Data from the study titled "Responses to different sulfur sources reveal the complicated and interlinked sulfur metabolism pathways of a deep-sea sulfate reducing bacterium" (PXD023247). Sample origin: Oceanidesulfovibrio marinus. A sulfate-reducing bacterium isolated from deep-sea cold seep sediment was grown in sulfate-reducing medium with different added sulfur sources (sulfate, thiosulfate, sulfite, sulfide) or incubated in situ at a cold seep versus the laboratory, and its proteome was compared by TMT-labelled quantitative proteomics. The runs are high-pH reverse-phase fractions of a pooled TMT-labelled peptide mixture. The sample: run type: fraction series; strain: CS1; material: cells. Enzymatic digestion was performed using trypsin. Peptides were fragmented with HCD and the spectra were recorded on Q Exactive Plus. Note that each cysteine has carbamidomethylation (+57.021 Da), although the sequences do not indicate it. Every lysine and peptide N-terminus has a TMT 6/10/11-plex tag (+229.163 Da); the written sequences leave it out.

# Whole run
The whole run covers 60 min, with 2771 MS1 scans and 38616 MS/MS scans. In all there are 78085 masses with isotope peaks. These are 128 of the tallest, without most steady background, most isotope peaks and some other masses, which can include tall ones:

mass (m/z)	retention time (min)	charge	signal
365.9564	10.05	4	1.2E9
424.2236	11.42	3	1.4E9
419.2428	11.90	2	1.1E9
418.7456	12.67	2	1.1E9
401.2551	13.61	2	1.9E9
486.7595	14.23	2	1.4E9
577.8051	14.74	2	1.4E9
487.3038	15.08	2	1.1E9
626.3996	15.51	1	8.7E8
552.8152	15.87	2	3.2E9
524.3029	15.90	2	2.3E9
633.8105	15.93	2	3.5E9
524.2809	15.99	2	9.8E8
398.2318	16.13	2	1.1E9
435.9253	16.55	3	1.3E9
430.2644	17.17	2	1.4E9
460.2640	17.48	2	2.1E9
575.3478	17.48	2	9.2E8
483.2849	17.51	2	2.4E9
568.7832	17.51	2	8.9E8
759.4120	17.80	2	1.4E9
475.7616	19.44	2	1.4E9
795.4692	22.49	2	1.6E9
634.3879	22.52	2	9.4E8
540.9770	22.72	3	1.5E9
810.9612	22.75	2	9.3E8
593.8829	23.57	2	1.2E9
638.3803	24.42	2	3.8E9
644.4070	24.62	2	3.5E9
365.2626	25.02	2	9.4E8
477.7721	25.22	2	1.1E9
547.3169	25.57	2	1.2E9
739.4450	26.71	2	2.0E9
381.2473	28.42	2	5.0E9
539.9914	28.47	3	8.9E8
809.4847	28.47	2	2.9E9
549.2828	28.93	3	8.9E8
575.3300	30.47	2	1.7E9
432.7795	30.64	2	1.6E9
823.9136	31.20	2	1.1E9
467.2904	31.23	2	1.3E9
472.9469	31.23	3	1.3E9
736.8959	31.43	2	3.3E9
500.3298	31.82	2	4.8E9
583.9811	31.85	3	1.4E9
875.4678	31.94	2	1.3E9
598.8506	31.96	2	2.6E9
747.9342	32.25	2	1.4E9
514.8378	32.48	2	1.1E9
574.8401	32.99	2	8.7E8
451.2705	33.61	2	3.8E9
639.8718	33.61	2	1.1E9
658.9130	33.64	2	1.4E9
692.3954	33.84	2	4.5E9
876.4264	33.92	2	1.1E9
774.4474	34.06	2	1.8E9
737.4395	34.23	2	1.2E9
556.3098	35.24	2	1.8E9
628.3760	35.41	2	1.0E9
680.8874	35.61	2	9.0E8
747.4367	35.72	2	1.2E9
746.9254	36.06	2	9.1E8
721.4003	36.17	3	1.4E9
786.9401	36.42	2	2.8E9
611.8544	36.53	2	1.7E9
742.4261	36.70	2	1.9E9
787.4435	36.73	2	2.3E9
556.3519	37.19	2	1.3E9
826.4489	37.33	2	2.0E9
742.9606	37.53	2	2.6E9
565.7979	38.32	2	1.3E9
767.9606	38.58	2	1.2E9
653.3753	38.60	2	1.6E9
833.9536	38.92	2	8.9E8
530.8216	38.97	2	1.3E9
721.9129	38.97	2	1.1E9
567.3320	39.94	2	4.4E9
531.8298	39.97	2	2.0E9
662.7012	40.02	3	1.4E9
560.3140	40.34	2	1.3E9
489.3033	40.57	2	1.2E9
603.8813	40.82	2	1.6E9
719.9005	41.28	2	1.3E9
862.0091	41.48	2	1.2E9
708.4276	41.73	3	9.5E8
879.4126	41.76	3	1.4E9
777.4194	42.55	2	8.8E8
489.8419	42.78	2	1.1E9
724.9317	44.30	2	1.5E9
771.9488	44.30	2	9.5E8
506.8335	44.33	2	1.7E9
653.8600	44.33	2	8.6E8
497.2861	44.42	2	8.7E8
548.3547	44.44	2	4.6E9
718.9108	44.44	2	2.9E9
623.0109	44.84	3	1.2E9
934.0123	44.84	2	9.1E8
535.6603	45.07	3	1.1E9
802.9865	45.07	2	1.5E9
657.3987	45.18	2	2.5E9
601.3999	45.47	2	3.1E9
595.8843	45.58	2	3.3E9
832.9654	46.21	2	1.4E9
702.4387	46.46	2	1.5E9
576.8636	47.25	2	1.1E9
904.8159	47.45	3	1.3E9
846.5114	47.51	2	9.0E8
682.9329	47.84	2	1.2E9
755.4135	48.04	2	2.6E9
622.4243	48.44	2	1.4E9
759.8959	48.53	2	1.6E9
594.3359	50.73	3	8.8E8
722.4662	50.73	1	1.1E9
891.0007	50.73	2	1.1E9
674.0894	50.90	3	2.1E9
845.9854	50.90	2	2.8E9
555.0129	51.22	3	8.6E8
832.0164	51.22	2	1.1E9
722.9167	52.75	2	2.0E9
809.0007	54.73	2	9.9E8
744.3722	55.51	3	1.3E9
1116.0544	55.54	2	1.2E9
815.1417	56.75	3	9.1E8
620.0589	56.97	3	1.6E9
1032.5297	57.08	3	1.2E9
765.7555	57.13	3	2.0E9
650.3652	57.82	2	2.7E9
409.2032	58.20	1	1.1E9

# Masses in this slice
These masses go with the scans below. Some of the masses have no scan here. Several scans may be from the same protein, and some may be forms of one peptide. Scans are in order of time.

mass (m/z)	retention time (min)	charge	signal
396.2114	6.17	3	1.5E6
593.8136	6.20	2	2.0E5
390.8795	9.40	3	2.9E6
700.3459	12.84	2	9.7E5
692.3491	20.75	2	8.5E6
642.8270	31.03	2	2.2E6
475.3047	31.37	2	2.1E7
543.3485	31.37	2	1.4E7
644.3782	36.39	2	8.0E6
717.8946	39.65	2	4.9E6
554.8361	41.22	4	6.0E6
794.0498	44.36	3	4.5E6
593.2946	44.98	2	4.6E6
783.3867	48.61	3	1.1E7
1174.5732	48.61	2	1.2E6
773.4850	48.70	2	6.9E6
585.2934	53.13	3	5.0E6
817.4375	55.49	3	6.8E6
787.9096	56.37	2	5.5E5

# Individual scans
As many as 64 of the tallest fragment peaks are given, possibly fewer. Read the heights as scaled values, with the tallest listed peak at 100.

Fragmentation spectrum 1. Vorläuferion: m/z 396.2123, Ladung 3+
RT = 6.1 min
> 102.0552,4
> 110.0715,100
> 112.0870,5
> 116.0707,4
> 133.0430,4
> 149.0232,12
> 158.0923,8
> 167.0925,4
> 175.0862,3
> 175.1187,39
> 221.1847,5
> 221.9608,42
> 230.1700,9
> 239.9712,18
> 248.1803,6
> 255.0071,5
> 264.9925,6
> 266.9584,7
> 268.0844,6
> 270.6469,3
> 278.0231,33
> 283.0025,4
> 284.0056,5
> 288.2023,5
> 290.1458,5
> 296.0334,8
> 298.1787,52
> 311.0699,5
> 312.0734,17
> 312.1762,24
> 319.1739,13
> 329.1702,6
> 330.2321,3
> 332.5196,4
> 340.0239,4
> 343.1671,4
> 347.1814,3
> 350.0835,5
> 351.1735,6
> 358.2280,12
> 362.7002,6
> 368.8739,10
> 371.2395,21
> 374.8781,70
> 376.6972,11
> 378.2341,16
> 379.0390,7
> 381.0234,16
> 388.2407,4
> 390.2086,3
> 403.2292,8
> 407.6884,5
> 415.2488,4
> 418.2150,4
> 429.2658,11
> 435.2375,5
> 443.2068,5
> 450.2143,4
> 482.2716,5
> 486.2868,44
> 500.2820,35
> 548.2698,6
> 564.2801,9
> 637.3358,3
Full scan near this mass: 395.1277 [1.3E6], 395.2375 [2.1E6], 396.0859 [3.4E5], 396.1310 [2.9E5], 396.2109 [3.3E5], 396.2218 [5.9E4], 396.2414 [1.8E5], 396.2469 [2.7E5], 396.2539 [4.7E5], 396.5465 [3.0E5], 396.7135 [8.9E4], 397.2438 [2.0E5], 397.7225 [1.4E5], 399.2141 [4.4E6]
Ions assigned:
102.0552 Imm-E
110.0715 Imm-H
112.0870 Imm-R-NH3
158.0923 y1-NH3
175.1187 y1
230.1700 tag ion
288.2023 y2
312.1762 b4++
319.1739 y5-CH4SO++
330.2321 a1
351.1735 y5++
358.2280 b1
371.2395 y3-CH4SO
374.8781 prec-CH4SO+++
376.6972 b5++
390.2086 prec-H2O+++
418.2150 y3-NH3
429.2658 b2
435.2375 y3
450.2143 b6++
486.2868 b3
500.2820 y4-CH4SO
564.2801 y4
637.3358 y5-CH4SO
Best match: QAGHEM[+15.9949]LR, firm, 99%
Source protein: histidine kinase (DQK91_14535, A0A6P1ZHZ0)

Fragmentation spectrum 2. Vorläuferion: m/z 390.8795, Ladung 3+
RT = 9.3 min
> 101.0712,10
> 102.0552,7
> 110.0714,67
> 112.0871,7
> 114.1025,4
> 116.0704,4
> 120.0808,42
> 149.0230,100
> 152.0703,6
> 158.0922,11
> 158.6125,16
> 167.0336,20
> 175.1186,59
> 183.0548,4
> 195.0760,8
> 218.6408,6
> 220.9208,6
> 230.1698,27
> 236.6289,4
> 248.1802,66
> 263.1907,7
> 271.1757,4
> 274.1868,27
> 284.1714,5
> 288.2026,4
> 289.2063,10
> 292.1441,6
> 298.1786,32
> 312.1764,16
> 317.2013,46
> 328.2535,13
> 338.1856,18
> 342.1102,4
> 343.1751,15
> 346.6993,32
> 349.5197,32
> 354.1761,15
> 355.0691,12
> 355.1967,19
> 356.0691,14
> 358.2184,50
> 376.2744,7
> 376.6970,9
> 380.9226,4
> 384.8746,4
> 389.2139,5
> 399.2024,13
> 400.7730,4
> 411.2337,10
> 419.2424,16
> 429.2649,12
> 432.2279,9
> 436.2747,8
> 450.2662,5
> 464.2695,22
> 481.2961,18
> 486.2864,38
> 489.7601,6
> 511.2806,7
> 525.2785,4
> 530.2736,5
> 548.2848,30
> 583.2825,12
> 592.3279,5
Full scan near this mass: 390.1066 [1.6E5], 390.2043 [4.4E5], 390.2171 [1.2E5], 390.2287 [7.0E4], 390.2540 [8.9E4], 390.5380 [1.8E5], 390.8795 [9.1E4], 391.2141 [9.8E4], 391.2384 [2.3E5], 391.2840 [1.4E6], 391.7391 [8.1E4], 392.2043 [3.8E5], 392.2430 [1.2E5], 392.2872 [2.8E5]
Relative to scan 1, the neutral mass is about 16.00 Da lighter. Recurring here: that scan's b2, b3, b4++, b5++, y1 and y2. Shifted by that mass, divided by the ion's charge: scan 1's y3 to 419.2424, y4 to 548.2848, y5++ to 343.1751.
Ions assigned:
101.0712 Imm-Q
102.0552 Imm-E
110.0714 Imm-H
112.0871 Imm-R-NH3
158.0922 y1-NH3
175.1186 y1
230.1698 tag ion
271.1757 y2-NH3
288.2026 y2
312.1764 b4++
343.1751 y5++
376.6970 b5++
384.8746 prec-H2O+++
419.2424 y3
429.2649 b2
486.2864 b3
530.2736 y4-H2O
548.2848 y4
Best match: QAGHEMLR, firm, 99%
Source protein: histidine kinase (DQK91_14535, A0A6P1ZHZ0)

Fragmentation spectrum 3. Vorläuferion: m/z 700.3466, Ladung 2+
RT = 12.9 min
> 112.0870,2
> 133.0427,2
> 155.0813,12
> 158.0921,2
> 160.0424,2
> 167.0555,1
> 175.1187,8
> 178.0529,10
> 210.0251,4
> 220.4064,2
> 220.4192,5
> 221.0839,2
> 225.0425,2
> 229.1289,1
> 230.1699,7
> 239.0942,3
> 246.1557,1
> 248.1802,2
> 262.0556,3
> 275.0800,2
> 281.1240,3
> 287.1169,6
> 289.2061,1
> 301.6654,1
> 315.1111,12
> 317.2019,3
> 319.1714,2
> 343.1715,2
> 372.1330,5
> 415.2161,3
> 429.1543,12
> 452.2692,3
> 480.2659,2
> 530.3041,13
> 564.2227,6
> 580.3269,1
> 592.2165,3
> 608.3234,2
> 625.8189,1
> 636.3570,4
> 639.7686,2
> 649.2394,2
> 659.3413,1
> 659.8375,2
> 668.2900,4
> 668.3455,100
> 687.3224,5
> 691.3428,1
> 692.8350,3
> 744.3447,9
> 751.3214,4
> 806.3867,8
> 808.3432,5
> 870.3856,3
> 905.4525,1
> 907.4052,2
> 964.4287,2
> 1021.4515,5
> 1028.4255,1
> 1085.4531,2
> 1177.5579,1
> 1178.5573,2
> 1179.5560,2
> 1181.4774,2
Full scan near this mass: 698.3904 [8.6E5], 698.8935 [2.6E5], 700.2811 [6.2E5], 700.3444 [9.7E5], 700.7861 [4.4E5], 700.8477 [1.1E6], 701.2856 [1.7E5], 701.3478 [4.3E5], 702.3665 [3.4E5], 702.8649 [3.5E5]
Ions assigned:
112.0870 Imm-R-NH3
158.0921 y1-NH3
175.1187 y1
229.1289 y2-NH3
230.1699 tag ion
246.1557 y2
289.2061 a1
317.2019 b1
343.1715 y3-NH3
452.2692 a2
480.2659 b2
530.3041 y5
580.3269 a3
608.3234 b3
668.3455 prec-CH4SO++
691.3428 prec-H2O++
806.3867 b5-CH4SO
870.3856 b5
905.4525 b6-CH4SO
Best match: SYQM[+15.9949]DVANAR, good, 90%
Source protein: Delta-aminolevulinic acid dehydratase (hemB, A0A6P1ZKU2)

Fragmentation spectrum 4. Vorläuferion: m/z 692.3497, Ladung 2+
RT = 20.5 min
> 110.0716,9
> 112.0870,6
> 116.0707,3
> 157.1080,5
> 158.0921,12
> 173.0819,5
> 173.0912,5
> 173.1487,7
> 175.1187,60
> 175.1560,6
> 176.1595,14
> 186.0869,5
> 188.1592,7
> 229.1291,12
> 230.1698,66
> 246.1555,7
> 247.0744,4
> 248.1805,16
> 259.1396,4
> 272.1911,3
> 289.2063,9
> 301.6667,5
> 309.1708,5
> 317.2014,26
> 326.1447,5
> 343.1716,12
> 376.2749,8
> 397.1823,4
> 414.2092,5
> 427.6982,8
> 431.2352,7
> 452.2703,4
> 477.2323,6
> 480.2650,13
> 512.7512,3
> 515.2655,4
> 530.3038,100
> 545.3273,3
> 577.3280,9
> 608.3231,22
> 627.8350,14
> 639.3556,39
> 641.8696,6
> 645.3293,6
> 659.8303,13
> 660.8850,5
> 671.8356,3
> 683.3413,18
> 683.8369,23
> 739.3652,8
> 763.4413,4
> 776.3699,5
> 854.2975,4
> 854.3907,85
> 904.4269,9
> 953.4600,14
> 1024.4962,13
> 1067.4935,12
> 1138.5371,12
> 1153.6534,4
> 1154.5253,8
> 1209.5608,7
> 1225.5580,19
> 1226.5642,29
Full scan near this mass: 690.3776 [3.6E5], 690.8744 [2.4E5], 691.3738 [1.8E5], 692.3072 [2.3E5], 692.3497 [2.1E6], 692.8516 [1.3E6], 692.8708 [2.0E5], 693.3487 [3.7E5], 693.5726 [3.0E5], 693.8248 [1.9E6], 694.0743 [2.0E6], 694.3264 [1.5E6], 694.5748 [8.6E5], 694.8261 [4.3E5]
Relative to scan 3, this peptide measures about 15.99 Da lighter. The peaks in common include that scan's b1, b2, b3, y1, y2 and y5. Shifted by that mass: that scan's b5 to 854.3907.
Ions assigned:
112.0870 Imm-R-NH3
157.1080 y1-H2O
158.0921 y1-NH3
175.1187 y1
186.0869 internal AN
229.1291 y2-NH3
230.1698 tag ion
246.1555 y2
247.0744 internal MD
289.2063 a1
317.2014 b1
343.1716 y3-NH3
414.2092 y4-NH3
431.2352 y4
452.2703 a2
480.2650 b2
530.3038 y5
608.3231 b3
645.3293 y6
683.3413 prec-H2O++
683.8369 prec-NH3++
739.3652 b4
776.3699 y7
854.3907 b5
904.4269 y8
953.4600 b6
1024.4962 b7
1067.4935 y9
1138.5371 b8
Best match: SYQMDVANAR, firm, 99%
Source protein: Delta-aminolevulinic acid dehydratase (hemB, A0A6P1ZKU2)

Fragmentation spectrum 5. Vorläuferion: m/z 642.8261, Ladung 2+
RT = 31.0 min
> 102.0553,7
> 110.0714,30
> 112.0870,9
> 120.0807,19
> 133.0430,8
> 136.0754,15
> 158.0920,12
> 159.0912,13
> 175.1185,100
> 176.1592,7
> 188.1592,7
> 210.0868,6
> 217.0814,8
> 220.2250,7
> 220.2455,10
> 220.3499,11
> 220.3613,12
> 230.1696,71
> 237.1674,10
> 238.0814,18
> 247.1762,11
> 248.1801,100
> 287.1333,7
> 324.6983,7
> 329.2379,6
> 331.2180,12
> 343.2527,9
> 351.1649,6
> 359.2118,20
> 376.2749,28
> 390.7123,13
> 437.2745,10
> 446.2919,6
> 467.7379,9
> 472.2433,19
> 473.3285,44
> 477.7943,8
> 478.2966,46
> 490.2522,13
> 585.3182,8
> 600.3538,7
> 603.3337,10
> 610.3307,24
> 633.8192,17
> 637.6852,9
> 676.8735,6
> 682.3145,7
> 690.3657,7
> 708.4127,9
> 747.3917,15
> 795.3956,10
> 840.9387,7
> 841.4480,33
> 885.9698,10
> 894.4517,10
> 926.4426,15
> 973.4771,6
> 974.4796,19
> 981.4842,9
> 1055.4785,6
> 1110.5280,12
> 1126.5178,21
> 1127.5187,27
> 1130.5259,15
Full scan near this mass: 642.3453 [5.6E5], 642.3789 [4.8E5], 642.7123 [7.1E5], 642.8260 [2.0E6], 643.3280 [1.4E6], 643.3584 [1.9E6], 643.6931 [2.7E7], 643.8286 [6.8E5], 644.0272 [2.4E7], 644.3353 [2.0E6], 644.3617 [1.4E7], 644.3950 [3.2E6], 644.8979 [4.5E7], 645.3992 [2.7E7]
Ions assigned:
102.0553 Imm-E
112.0870 Imm-R-NH3
120.0807 Imm-F
158.0920 y1-NH3
175.1185 y1
230.1696 tag ion
287.1333 y2-NH3
331.2180 a1
359.2118 b1
472.2433 b2-H2O
490.2522 b2
585.3182 b3-H2O
603.3337 b3
633.8192 prec-H2O++
682.3145 y6
690.3657 b4
747.3917 b5
795.3956 y7
894.4517 b6
926.4426 y8
981.4842 b7
1110.5280 b8
Best match: EMLSGFSER, firm, 99%
Source protein: histidine kinase (DQK91_14535, A0A6P1ZHZ0)

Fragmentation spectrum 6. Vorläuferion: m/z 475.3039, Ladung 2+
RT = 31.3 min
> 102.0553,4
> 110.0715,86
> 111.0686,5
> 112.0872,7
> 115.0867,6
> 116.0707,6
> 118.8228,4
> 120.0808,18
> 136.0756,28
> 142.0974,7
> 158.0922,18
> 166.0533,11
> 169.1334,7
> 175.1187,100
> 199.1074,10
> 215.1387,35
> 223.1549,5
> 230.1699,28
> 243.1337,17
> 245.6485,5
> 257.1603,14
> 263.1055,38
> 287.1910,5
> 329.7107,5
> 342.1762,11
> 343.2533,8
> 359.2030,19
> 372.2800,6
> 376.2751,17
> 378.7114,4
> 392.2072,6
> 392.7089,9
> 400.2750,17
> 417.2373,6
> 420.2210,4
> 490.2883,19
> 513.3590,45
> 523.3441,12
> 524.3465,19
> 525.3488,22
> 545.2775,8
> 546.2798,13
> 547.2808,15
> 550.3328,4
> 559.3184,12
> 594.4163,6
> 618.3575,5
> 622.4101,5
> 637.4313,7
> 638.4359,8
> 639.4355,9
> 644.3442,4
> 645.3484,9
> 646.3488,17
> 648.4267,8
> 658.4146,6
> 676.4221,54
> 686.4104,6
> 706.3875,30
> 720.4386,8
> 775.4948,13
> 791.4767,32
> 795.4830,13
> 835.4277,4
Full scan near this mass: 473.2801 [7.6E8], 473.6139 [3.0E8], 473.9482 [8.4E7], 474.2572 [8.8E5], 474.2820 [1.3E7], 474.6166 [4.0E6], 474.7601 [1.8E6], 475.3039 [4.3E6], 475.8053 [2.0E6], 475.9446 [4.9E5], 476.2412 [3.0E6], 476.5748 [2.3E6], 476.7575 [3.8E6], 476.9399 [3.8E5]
Ions assigned: none
Best match: unassigned

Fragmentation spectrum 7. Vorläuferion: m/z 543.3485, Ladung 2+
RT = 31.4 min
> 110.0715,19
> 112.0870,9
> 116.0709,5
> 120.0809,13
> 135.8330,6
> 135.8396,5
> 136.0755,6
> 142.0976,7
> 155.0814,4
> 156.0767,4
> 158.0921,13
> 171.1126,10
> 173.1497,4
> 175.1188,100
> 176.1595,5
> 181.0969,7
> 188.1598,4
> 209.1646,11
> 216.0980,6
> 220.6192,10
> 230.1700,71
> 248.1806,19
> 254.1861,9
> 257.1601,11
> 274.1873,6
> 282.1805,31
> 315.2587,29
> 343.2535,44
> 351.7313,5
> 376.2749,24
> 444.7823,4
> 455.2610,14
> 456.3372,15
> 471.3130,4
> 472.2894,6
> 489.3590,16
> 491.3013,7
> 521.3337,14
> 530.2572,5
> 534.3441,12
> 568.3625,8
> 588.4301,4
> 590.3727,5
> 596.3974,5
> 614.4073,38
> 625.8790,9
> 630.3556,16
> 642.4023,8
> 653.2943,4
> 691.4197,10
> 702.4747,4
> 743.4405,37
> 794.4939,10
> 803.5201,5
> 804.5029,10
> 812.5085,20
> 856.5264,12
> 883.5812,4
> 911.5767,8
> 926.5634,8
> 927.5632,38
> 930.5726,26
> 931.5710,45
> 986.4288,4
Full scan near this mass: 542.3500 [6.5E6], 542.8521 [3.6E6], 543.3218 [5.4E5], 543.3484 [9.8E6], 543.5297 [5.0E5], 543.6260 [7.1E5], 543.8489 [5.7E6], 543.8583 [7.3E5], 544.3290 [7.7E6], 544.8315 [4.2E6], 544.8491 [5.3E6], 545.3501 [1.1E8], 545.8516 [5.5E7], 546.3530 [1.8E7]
Ions assigned:
112.0870 Imm-R-NH3
158.0921 y1-NH3
175.1188 y1
230.1700 tag ion
257.1601 y2-NH3
274.1873 y2
315.2587 a1
343.2535 b1
455.2610 y4-NH3
456.3372 b2
472.2894 y4
534.3441 prec-H2O++
596.3974 b4-H2O
614.4073 b4
630.3556 y6
743.4405 y7
794.4939 b6-H2O
812.5085 b6
883.5812 a7
911.5767 b7
Best match: ILSAPTVR, tentative, 50%
Source protein: Zinc ribbon domain-containing protein (DQK91_20715, A0A6P1ZBM1), if the peptide is right

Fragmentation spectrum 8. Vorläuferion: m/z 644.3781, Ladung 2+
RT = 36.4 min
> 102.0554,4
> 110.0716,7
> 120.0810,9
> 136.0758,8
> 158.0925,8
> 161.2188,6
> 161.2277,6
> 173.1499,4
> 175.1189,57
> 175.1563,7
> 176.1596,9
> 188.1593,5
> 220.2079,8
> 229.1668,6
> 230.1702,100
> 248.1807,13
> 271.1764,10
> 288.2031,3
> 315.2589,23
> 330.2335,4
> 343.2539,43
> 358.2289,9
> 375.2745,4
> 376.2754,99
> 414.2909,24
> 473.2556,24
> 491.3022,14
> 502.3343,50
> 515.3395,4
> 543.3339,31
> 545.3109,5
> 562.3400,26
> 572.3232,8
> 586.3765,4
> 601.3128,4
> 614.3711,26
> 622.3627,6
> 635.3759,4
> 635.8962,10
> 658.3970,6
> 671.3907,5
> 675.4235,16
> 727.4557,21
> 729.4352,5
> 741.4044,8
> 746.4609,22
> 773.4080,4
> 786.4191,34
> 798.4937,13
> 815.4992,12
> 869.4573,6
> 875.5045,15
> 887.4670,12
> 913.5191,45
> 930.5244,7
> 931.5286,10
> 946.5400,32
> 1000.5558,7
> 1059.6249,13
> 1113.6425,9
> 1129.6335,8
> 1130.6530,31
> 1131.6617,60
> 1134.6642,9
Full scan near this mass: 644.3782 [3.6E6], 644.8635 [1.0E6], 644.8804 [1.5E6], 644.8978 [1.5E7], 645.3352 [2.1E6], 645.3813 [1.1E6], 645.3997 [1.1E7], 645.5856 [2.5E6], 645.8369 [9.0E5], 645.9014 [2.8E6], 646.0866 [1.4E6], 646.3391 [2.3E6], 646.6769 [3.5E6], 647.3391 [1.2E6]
Ions assigned:
158.0925 y1-NH3
175.1189 y1
230.1702 tag ion
271.1764 y2-NH3
288.2031 y2
330.2335 a1
358.2289 b1
473.2556 b2
502.3343 y4
572.3232 b3
635.3759 prec-H2O++
671.3907 b4
786.4191 b5
815.4992 y7
869.4573 b6-H2O
887.4670 b6
930.5244 y8
1000.5558 b7
1113.6425 b8
Best match: QDVVDTIIR, firm, 99%
Source protein: Efflux RND transporter permease subunit (E8L03_17465, A0ABX6NK63)
Probable second peptide in the scan: LAEALADK (2+, m/z 644.90): y1 376.2754, b2 414.2909, y2 491.3022, b3 543.3339, y3 562.3400, b4 614.3711, y4 675.4235, b5 727.4557, y5 746.4609, b6 798.4937, y6 875.5045, b7 913.5191, y7 946.5400

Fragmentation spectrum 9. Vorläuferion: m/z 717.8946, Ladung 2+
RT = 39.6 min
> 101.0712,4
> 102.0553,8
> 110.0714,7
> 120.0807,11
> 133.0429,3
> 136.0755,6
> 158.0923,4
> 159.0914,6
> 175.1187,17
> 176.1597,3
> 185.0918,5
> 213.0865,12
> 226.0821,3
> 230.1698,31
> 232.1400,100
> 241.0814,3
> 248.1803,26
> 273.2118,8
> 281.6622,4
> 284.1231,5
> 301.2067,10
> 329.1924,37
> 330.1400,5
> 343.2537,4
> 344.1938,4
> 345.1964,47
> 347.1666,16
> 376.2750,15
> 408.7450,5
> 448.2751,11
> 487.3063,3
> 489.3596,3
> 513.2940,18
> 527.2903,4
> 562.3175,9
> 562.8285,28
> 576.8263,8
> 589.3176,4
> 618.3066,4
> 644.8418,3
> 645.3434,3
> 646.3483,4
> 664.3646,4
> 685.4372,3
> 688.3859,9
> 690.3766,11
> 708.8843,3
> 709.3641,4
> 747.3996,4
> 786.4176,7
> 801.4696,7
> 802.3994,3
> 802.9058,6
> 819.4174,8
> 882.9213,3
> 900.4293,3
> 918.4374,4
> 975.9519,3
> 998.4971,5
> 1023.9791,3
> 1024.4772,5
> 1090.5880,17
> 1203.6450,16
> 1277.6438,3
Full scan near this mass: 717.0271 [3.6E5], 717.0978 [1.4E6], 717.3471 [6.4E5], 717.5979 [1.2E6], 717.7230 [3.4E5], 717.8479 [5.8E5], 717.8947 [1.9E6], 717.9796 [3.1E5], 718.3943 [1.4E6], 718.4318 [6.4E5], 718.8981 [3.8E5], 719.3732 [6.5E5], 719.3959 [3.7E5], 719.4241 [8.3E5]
Ions assigned:
120.0807 Imm-F
158.0923 y1-NH3
175.1187 y1
230.1698 tag ion
232.1400 y2
330.1400 y3-NH3
344.1938 internal PFV
345.1964 b1
347.1666 y3
589.3176 b3
688.3859 b4
708.8843 prec-H2O++
747.3996 y7
801.4696 b5
1090.5880 y10
1203.6450 b9
Best match: DPFVITSVN[+0.9840]GR, firm, 99%
Source protein: Efflux RND transporter permease subunit (E8L03_17465, A0ABX6NK63)

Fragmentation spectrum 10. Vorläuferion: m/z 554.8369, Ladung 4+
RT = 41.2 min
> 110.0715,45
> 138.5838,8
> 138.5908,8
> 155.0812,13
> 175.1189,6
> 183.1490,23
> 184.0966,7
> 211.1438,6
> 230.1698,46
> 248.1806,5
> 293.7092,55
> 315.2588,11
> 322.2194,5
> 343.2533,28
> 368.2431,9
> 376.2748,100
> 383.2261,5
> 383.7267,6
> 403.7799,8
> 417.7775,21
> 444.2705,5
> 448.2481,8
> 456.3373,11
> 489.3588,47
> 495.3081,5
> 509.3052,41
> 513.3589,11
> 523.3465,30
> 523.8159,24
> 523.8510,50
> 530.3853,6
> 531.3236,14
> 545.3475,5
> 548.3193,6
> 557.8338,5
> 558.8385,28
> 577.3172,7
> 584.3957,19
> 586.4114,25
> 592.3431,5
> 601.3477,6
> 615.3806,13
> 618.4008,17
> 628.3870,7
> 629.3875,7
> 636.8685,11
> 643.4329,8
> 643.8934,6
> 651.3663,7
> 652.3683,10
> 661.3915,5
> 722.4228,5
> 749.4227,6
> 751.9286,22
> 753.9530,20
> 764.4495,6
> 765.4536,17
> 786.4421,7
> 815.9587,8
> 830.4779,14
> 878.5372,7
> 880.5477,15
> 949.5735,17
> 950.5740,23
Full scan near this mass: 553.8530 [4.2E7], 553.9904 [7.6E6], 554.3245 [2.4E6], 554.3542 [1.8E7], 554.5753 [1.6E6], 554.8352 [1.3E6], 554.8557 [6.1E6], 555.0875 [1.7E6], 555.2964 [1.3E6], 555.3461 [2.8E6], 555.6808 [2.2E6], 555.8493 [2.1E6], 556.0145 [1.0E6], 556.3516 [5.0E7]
Ions assigned:
110.0715 Imm-H
155.0812 internal GP
183.1490 internal PI-CO
211.1438 internal PI
230.1698 tag ion
293.7092 y3++
315.2588 a1
322.2194 y4++
343.2533 b1
376.2748 y1
489.3588 y2
509.3052 b8++
513.3589 b3
558.8385 b9++
584.3957 b4
586.4114 y3
615.3806 b10++
643.4329 y4
643.8934 b11++
751.9286 b13++
815.9587 b15++
880.5477 b7
Best match: IGLAPAQHVLGTDAGPIK, firm, 99%
Source protein: Diaminopimelate epimerase (dapF, A0A6P1ZCQ3)

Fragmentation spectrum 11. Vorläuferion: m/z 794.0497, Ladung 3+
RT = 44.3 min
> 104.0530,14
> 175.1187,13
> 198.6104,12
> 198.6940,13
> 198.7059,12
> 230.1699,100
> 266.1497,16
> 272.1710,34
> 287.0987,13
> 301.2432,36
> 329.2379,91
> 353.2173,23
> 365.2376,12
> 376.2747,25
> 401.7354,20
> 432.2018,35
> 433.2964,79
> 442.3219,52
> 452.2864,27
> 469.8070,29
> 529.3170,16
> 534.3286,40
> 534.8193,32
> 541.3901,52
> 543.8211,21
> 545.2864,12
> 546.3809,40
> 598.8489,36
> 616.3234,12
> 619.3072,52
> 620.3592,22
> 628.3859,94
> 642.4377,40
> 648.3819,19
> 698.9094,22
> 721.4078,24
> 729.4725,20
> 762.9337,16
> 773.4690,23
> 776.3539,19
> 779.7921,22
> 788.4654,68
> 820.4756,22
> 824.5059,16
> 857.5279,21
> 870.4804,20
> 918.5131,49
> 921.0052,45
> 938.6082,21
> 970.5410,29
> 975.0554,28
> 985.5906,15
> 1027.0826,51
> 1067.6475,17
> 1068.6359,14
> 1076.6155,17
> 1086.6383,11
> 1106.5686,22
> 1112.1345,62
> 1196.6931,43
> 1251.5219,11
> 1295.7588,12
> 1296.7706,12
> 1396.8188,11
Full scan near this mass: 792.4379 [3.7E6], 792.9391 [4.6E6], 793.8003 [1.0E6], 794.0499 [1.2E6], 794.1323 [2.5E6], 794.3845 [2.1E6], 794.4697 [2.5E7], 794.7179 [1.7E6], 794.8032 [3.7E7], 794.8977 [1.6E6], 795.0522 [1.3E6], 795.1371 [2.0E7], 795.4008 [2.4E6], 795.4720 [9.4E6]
Ions assigned:
104.0530 Imm-M
175.1187 y1
230.1699 tag ion
272.1710 y2
432.2018 y3
529.3170 b3
545.2864 y4
616.3234 y5
628.3859 b4
776.3539 y6
824.5059 b6
1251.5219 y10
Best match: ELGVPVSAM[+15.9949]ADW[+31.9898]ACAICPR, speculative, 35%
Source protein: Diaminopimelate epimerase (dapF, A0A6P1ZCQ3), if the peptide is right

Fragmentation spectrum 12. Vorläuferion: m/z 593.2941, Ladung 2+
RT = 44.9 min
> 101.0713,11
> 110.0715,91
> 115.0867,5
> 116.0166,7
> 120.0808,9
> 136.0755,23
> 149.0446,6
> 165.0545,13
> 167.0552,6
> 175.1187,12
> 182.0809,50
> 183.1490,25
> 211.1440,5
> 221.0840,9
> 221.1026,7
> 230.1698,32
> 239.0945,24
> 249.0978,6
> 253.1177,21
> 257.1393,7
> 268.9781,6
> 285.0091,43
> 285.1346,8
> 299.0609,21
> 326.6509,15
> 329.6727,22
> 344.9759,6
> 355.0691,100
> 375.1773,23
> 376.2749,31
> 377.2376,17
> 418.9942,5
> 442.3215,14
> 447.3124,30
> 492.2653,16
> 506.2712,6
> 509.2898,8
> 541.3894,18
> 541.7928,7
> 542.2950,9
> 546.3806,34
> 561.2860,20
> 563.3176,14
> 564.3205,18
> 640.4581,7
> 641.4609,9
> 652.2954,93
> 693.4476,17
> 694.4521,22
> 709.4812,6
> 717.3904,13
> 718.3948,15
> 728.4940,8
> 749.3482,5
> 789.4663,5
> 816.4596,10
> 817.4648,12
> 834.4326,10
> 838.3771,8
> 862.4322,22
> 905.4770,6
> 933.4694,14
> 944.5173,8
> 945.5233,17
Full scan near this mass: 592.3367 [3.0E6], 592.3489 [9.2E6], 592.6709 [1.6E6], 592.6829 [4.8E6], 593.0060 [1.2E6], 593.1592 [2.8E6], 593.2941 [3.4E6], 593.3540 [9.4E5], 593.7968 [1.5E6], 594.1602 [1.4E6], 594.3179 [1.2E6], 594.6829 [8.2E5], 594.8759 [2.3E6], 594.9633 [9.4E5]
Ions assigned:
120.0808 Imm-F
136.0755 Imm-Y
182.0809 y1
230.1698 tag ion
253.1177 y2
377.2376 b1
492.2653 b2
652.2954 b3
749.3482 b4
834.4326 a5
862.4322 b5
905.4770 a6
933.4694 b6
Best match: FDCPLAAY, firm, 99%
Source protein: Delta-aminolevulinic acid dehydratase (hemB, A0A6P1ZKU2)

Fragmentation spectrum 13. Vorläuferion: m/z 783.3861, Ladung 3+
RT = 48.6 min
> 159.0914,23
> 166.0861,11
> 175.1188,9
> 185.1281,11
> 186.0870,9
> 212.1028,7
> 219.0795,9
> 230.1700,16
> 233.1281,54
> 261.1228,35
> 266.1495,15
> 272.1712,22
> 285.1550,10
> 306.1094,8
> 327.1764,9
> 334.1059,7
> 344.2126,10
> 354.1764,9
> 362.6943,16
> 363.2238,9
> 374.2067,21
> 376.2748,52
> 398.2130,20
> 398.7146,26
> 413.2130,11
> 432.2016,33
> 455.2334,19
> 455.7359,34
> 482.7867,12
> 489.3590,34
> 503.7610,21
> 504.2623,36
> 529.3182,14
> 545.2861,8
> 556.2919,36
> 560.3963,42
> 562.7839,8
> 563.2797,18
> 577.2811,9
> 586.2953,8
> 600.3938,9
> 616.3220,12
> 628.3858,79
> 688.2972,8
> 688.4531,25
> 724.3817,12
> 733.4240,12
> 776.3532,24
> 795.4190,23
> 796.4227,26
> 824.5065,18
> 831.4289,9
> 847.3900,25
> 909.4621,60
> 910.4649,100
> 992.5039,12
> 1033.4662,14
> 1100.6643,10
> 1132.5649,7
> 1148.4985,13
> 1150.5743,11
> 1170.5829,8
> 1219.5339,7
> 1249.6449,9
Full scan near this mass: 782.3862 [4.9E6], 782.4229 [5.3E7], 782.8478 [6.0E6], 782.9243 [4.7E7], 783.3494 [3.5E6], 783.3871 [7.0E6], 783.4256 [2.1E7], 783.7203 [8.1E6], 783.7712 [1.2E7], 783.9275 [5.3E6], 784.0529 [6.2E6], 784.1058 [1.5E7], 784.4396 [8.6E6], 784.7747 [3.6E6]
Ions assigned:
159.0914 Imm-W
175.1188 y1
230.1700 tag ion
272.1712 y2
306.1094 internal SAM[+15.9949]
334.1059 internal M[+15.9949]AD
432.2016 y3
529.3182 b3
545.2861 y4
600.3938 a4
616.3220 y5
628.3858 b4
776.3532 y6
824.5065 b6
847.3900 y7
1033.4662 y8
1148.4985 y9
1219.5339 y10
Best match: ELGVPVSAM[+15.9949]ADWACAICPR, firm, 99%
Source protein: Diaminopimelate epimerase (dapF, A0A6P1ZCQ3)

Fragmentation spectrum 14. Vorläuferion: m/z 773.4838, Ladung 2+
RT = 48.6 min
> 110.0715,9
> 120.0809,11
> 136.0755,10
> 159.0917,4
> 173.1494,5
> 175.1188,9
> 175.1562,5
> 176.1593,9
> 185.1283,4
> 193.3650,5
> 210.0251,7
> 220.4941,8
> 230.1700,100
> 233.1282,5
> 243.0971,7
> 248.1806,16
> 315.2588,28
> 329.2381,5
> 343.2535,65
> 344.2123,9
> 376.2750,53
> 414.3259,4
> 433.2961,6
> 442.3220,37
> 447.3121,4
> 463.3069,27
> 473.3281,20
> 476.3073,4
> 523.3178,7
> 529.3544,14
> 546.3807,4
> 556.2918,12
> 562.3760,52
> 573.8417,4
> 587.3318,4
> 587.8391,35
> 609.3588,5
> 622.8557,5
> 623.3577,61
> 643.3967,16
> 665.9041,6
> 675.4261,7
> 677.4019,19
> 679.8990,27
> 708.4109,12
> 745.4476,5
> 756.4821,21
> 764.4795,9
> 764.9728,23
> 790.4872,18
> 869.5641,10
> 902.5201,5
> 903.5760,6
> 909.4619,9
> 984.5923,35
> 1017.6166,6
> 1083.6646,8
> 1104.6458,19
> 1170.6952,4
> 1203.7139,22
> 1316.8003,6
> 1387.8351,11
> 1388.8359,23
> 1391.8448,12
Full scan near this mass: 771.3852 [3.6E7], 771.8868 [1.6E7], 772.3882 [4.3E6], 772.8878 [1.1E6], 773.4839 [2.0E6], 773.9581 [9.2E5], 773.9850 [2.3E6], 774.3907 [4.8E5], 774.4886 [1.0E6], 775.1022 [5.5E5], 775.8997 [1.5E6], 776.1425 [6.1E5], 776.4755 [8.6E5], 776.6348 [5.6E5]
Ions assigned:
230.1700 tag ion
315.2588 a1
343.2535 b1
376.2750 y1
414.3259 a2
442.3220 b2
463.3069 y2
529.3544 b3
562.3760 y3
643.3967 b4
677.4019 y4
756.4821 b5
764.4795 prec-H2O++
764.9728 prec-NH3++
790.4872 y5
869.5641 b6
903.5760 y6
984.5923 b7
1017.6166 y7
1083.6646 b8
1104.6458 y8
1170.6952 b9
1203.7139 y9
Best match: IVSNLLDVSK, firm, 99%
Source protein: histidine kinase (DQK91_14535, A0A6P1ZHZ0)

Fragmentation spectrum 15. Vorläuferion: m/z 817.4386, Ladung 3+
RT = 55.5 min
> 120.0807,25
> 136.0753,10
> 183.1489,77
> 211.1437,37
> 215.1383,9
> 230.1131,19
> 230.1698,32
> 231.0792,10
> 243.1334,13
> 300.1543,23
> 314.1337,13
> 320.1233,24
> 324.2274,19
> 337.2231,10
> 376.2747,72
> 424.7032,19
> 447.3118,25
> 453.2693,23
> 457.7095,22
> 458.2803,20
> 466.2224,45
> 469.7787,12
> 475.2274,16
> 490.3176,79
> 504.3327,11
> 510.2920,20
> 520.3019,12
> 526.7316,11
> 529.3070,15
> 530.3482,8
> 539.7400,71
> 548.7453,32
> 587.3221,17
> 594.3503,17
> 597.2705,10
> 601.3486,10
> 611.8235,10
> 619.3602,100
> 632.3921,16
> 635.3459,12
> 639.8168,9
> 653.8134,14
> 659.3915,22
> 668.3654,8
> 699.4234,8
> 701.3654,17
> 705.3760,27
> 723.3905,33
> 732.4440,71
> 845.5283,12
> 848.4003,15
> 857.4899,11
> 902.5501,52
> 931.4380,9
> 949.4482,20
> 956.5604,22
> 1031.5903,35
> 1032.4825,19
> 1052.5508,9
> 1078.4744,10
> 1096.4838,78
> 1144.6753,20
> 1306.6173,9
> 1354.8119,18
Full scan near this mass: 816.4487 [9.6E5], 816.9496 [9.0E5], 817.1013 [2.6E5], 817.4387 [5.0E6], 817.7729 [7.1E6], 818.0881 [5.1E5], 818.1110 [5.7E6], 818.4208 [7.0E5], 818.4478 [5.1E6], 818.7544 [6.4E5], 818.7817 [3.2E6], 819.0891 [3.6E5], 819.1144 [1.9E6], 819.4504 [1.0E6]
Ions assigned:
183.1489 internal PL-CO
211.1437 internal PL
215.1383 internal LE-CO
230.1698 tag ion
243.1334 internal LE
300.1543 internal LEG
324.2274 internal PLL
376.2747 y1
453.2693 internal PLLE
458.2803 b2
490.3176 y2
510.2920 internal PLLEG
587.3221 b3
601.3486 y3-H2O
619.3602 y3
701.3654 b4
732.4440 y4
845.5283 y5
848.4003 b5
902.5501 y6
931.4380 b6-H2O
949.4482 b6
1031.5903 y7
1032.4825 b7-CH4SO
1078.4744 b7-H2O
1096.4838 b7
1144.6753 y8
1306.6173 b9
1354.8119 y10
Best match: DLENM[+15.9949]TM[+15.9949]PLLEGLLENK, firm, 99%
Source protein: ferredoxin:thioredoxin reductase (E8L03_06545, A0ABX6NL08)

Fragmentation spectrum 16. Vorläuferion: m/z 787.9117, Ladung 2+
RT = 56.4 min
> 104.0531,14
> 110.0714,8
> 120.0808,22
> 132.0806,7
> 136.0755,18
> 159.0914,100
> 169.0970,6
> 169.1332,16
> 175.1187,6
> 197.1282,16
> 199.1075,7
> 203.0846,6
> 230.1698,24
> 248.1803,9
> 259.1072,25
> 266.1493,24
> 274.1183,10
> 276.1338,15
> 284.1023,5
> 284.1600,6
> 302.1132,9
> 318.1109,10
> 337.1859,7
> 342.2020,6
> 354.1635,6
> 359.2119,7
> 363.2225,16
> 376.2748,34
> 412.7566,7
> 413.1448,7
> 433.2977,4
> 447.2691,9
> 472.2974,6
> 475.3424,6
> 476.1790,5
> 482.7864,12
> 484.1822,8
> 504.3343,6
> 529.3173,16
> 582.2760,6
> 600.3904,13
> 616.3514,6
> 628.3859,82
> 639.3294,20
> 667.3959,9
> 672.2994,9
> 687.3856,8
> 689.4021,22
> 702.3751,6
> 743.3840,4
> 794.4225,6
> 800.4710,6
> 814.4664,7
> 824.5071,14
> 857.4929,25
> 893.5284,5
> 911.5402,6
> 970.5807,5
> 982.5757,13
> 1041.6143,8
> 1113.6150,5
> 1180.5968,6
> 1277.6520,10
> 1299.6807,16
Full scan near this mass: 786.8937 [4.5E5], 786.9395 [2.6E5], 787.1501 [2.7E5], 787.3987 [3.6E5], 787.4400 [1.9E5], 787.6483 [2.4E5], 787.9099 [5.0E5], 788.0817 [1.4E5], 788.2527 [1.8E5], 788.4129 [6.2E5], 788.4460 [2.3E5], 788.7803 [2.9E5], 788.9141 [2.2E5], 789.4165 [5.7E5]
Compared with scan 13, the neutral mass is about 773.33 Da lighter. Recurring here: scan 13's b3, b4 and b6.
Ions assigned:
104.0531 Imm-M
159.0914 Imm-W
230.1698 tag ion
266.1493 internal PVS-H2O
276.1338 y2
284.1600 internal PVS
318.1109 internal MAD
359.2119 b1
472.2974 b2
529.3173 b3
600.3904 a4
628.3859 b4
824.5071 b6
893.5284 b7-H2O
911.5402 b7
982.5757 b8
1113.6150 b9
1299.6807 b11
Best match: ELGVPVSAMADWA, firm, 99%
Source protein: Diaminopimelate epimerase (dapF, A0A6P1ZCQ3)

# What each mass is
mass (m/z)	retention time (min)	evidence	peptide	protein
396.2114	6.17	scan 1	QAGHEM[+15.9949]LR	histidine kinase (A0A6P1ZHZ0)
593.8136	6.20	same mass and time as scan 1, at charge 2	QAGHEM[+15.9949]LR	histidine kinase (A0A6P1ZHZ0)
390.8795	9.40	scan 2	QAGHEMLR	histidine kinase (A0A6P1ZHZ0)
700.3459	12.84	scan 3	SYQM[+15.9949]DVANAR	hemB
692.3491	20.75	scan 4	SYQMDVANAR	hemB
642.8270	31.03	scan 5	EMLSGFSER	histidine kinase (A0A6P1ZHZ0)
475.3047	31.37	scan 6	not assigned	-
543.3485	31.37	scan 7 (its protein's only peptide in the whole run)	ILSAPTVR (uncertain)	Zinc ribbon domain-containing protein (A0A6P1ZBM1), if the peptide is right (rests on one peptide)
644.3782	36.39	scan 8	QDVVDTIIR	Efflux RND transporter permease subunit (A0ABX6NK63)
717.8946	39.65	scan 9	DPFVITSVN[+0.9840]GR	Efflux RND transporter permease subunit (A0ABX6NK63)
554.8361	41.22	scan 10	IGLAPAQHVLGTDAGPIK	dapF
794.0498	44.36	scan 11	ELGVPVSAM[+15.9949]ADW[+31.9898]ACAICPR (only a guess)	dapF, if the peptide is right
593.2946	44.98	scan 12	FDCPLAAY	hemB
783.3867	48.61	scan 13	ELGVPVSAM[+15.9949]ADWACAICPR	dapF
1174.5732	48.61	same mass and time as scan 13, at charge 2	ELGVPVSAM[+15.9949]ADWACAICPR	dapF
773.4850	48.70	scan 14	IVSNLLDVSK	histidine kinase (A0A6P1ZHZ0)
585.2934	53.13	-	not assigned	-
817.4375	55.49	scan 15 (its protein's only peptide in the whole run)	DLENM[+15.9949]TM[+15.9949]PLLEGLLENK	ferredoxin:thioredoxin reductase (A0ABX6NL08) (rests on one peptide)
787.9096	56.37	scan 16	ELGVPVSAMADWA	dapF

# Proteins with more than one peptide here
- Scans 1, 2, 5 and 14: 3 peptides of histidine kinase (DQK91_14535, A0A6P1ZHZ0). These scans cover residues 14-22 and 226-243 of its 562 residues.
- Scans 3, 4 and 12: 2 peptides of Delta-aminolevulinic acid dehydratase (hemB, A0A6P1ZKU2). These scans cover residues 221-230 and 266-273 of its 329 residues.
- Scans 8 and 9: 2 peptides of Efflux RND transporter permease subunit (E8L03_17465, A0ABX6NK63). These scans cover residues 238-246 and 269-279 of its 1078 residues.
- Scans 10, 13 and 16: 3 peptides of Diaminopimelate epimerase (dapF, A0A6P1ZCQ3). These scans cover residues 15-33 and 85-102 of its 269 residues. Scan 11 may belong here too.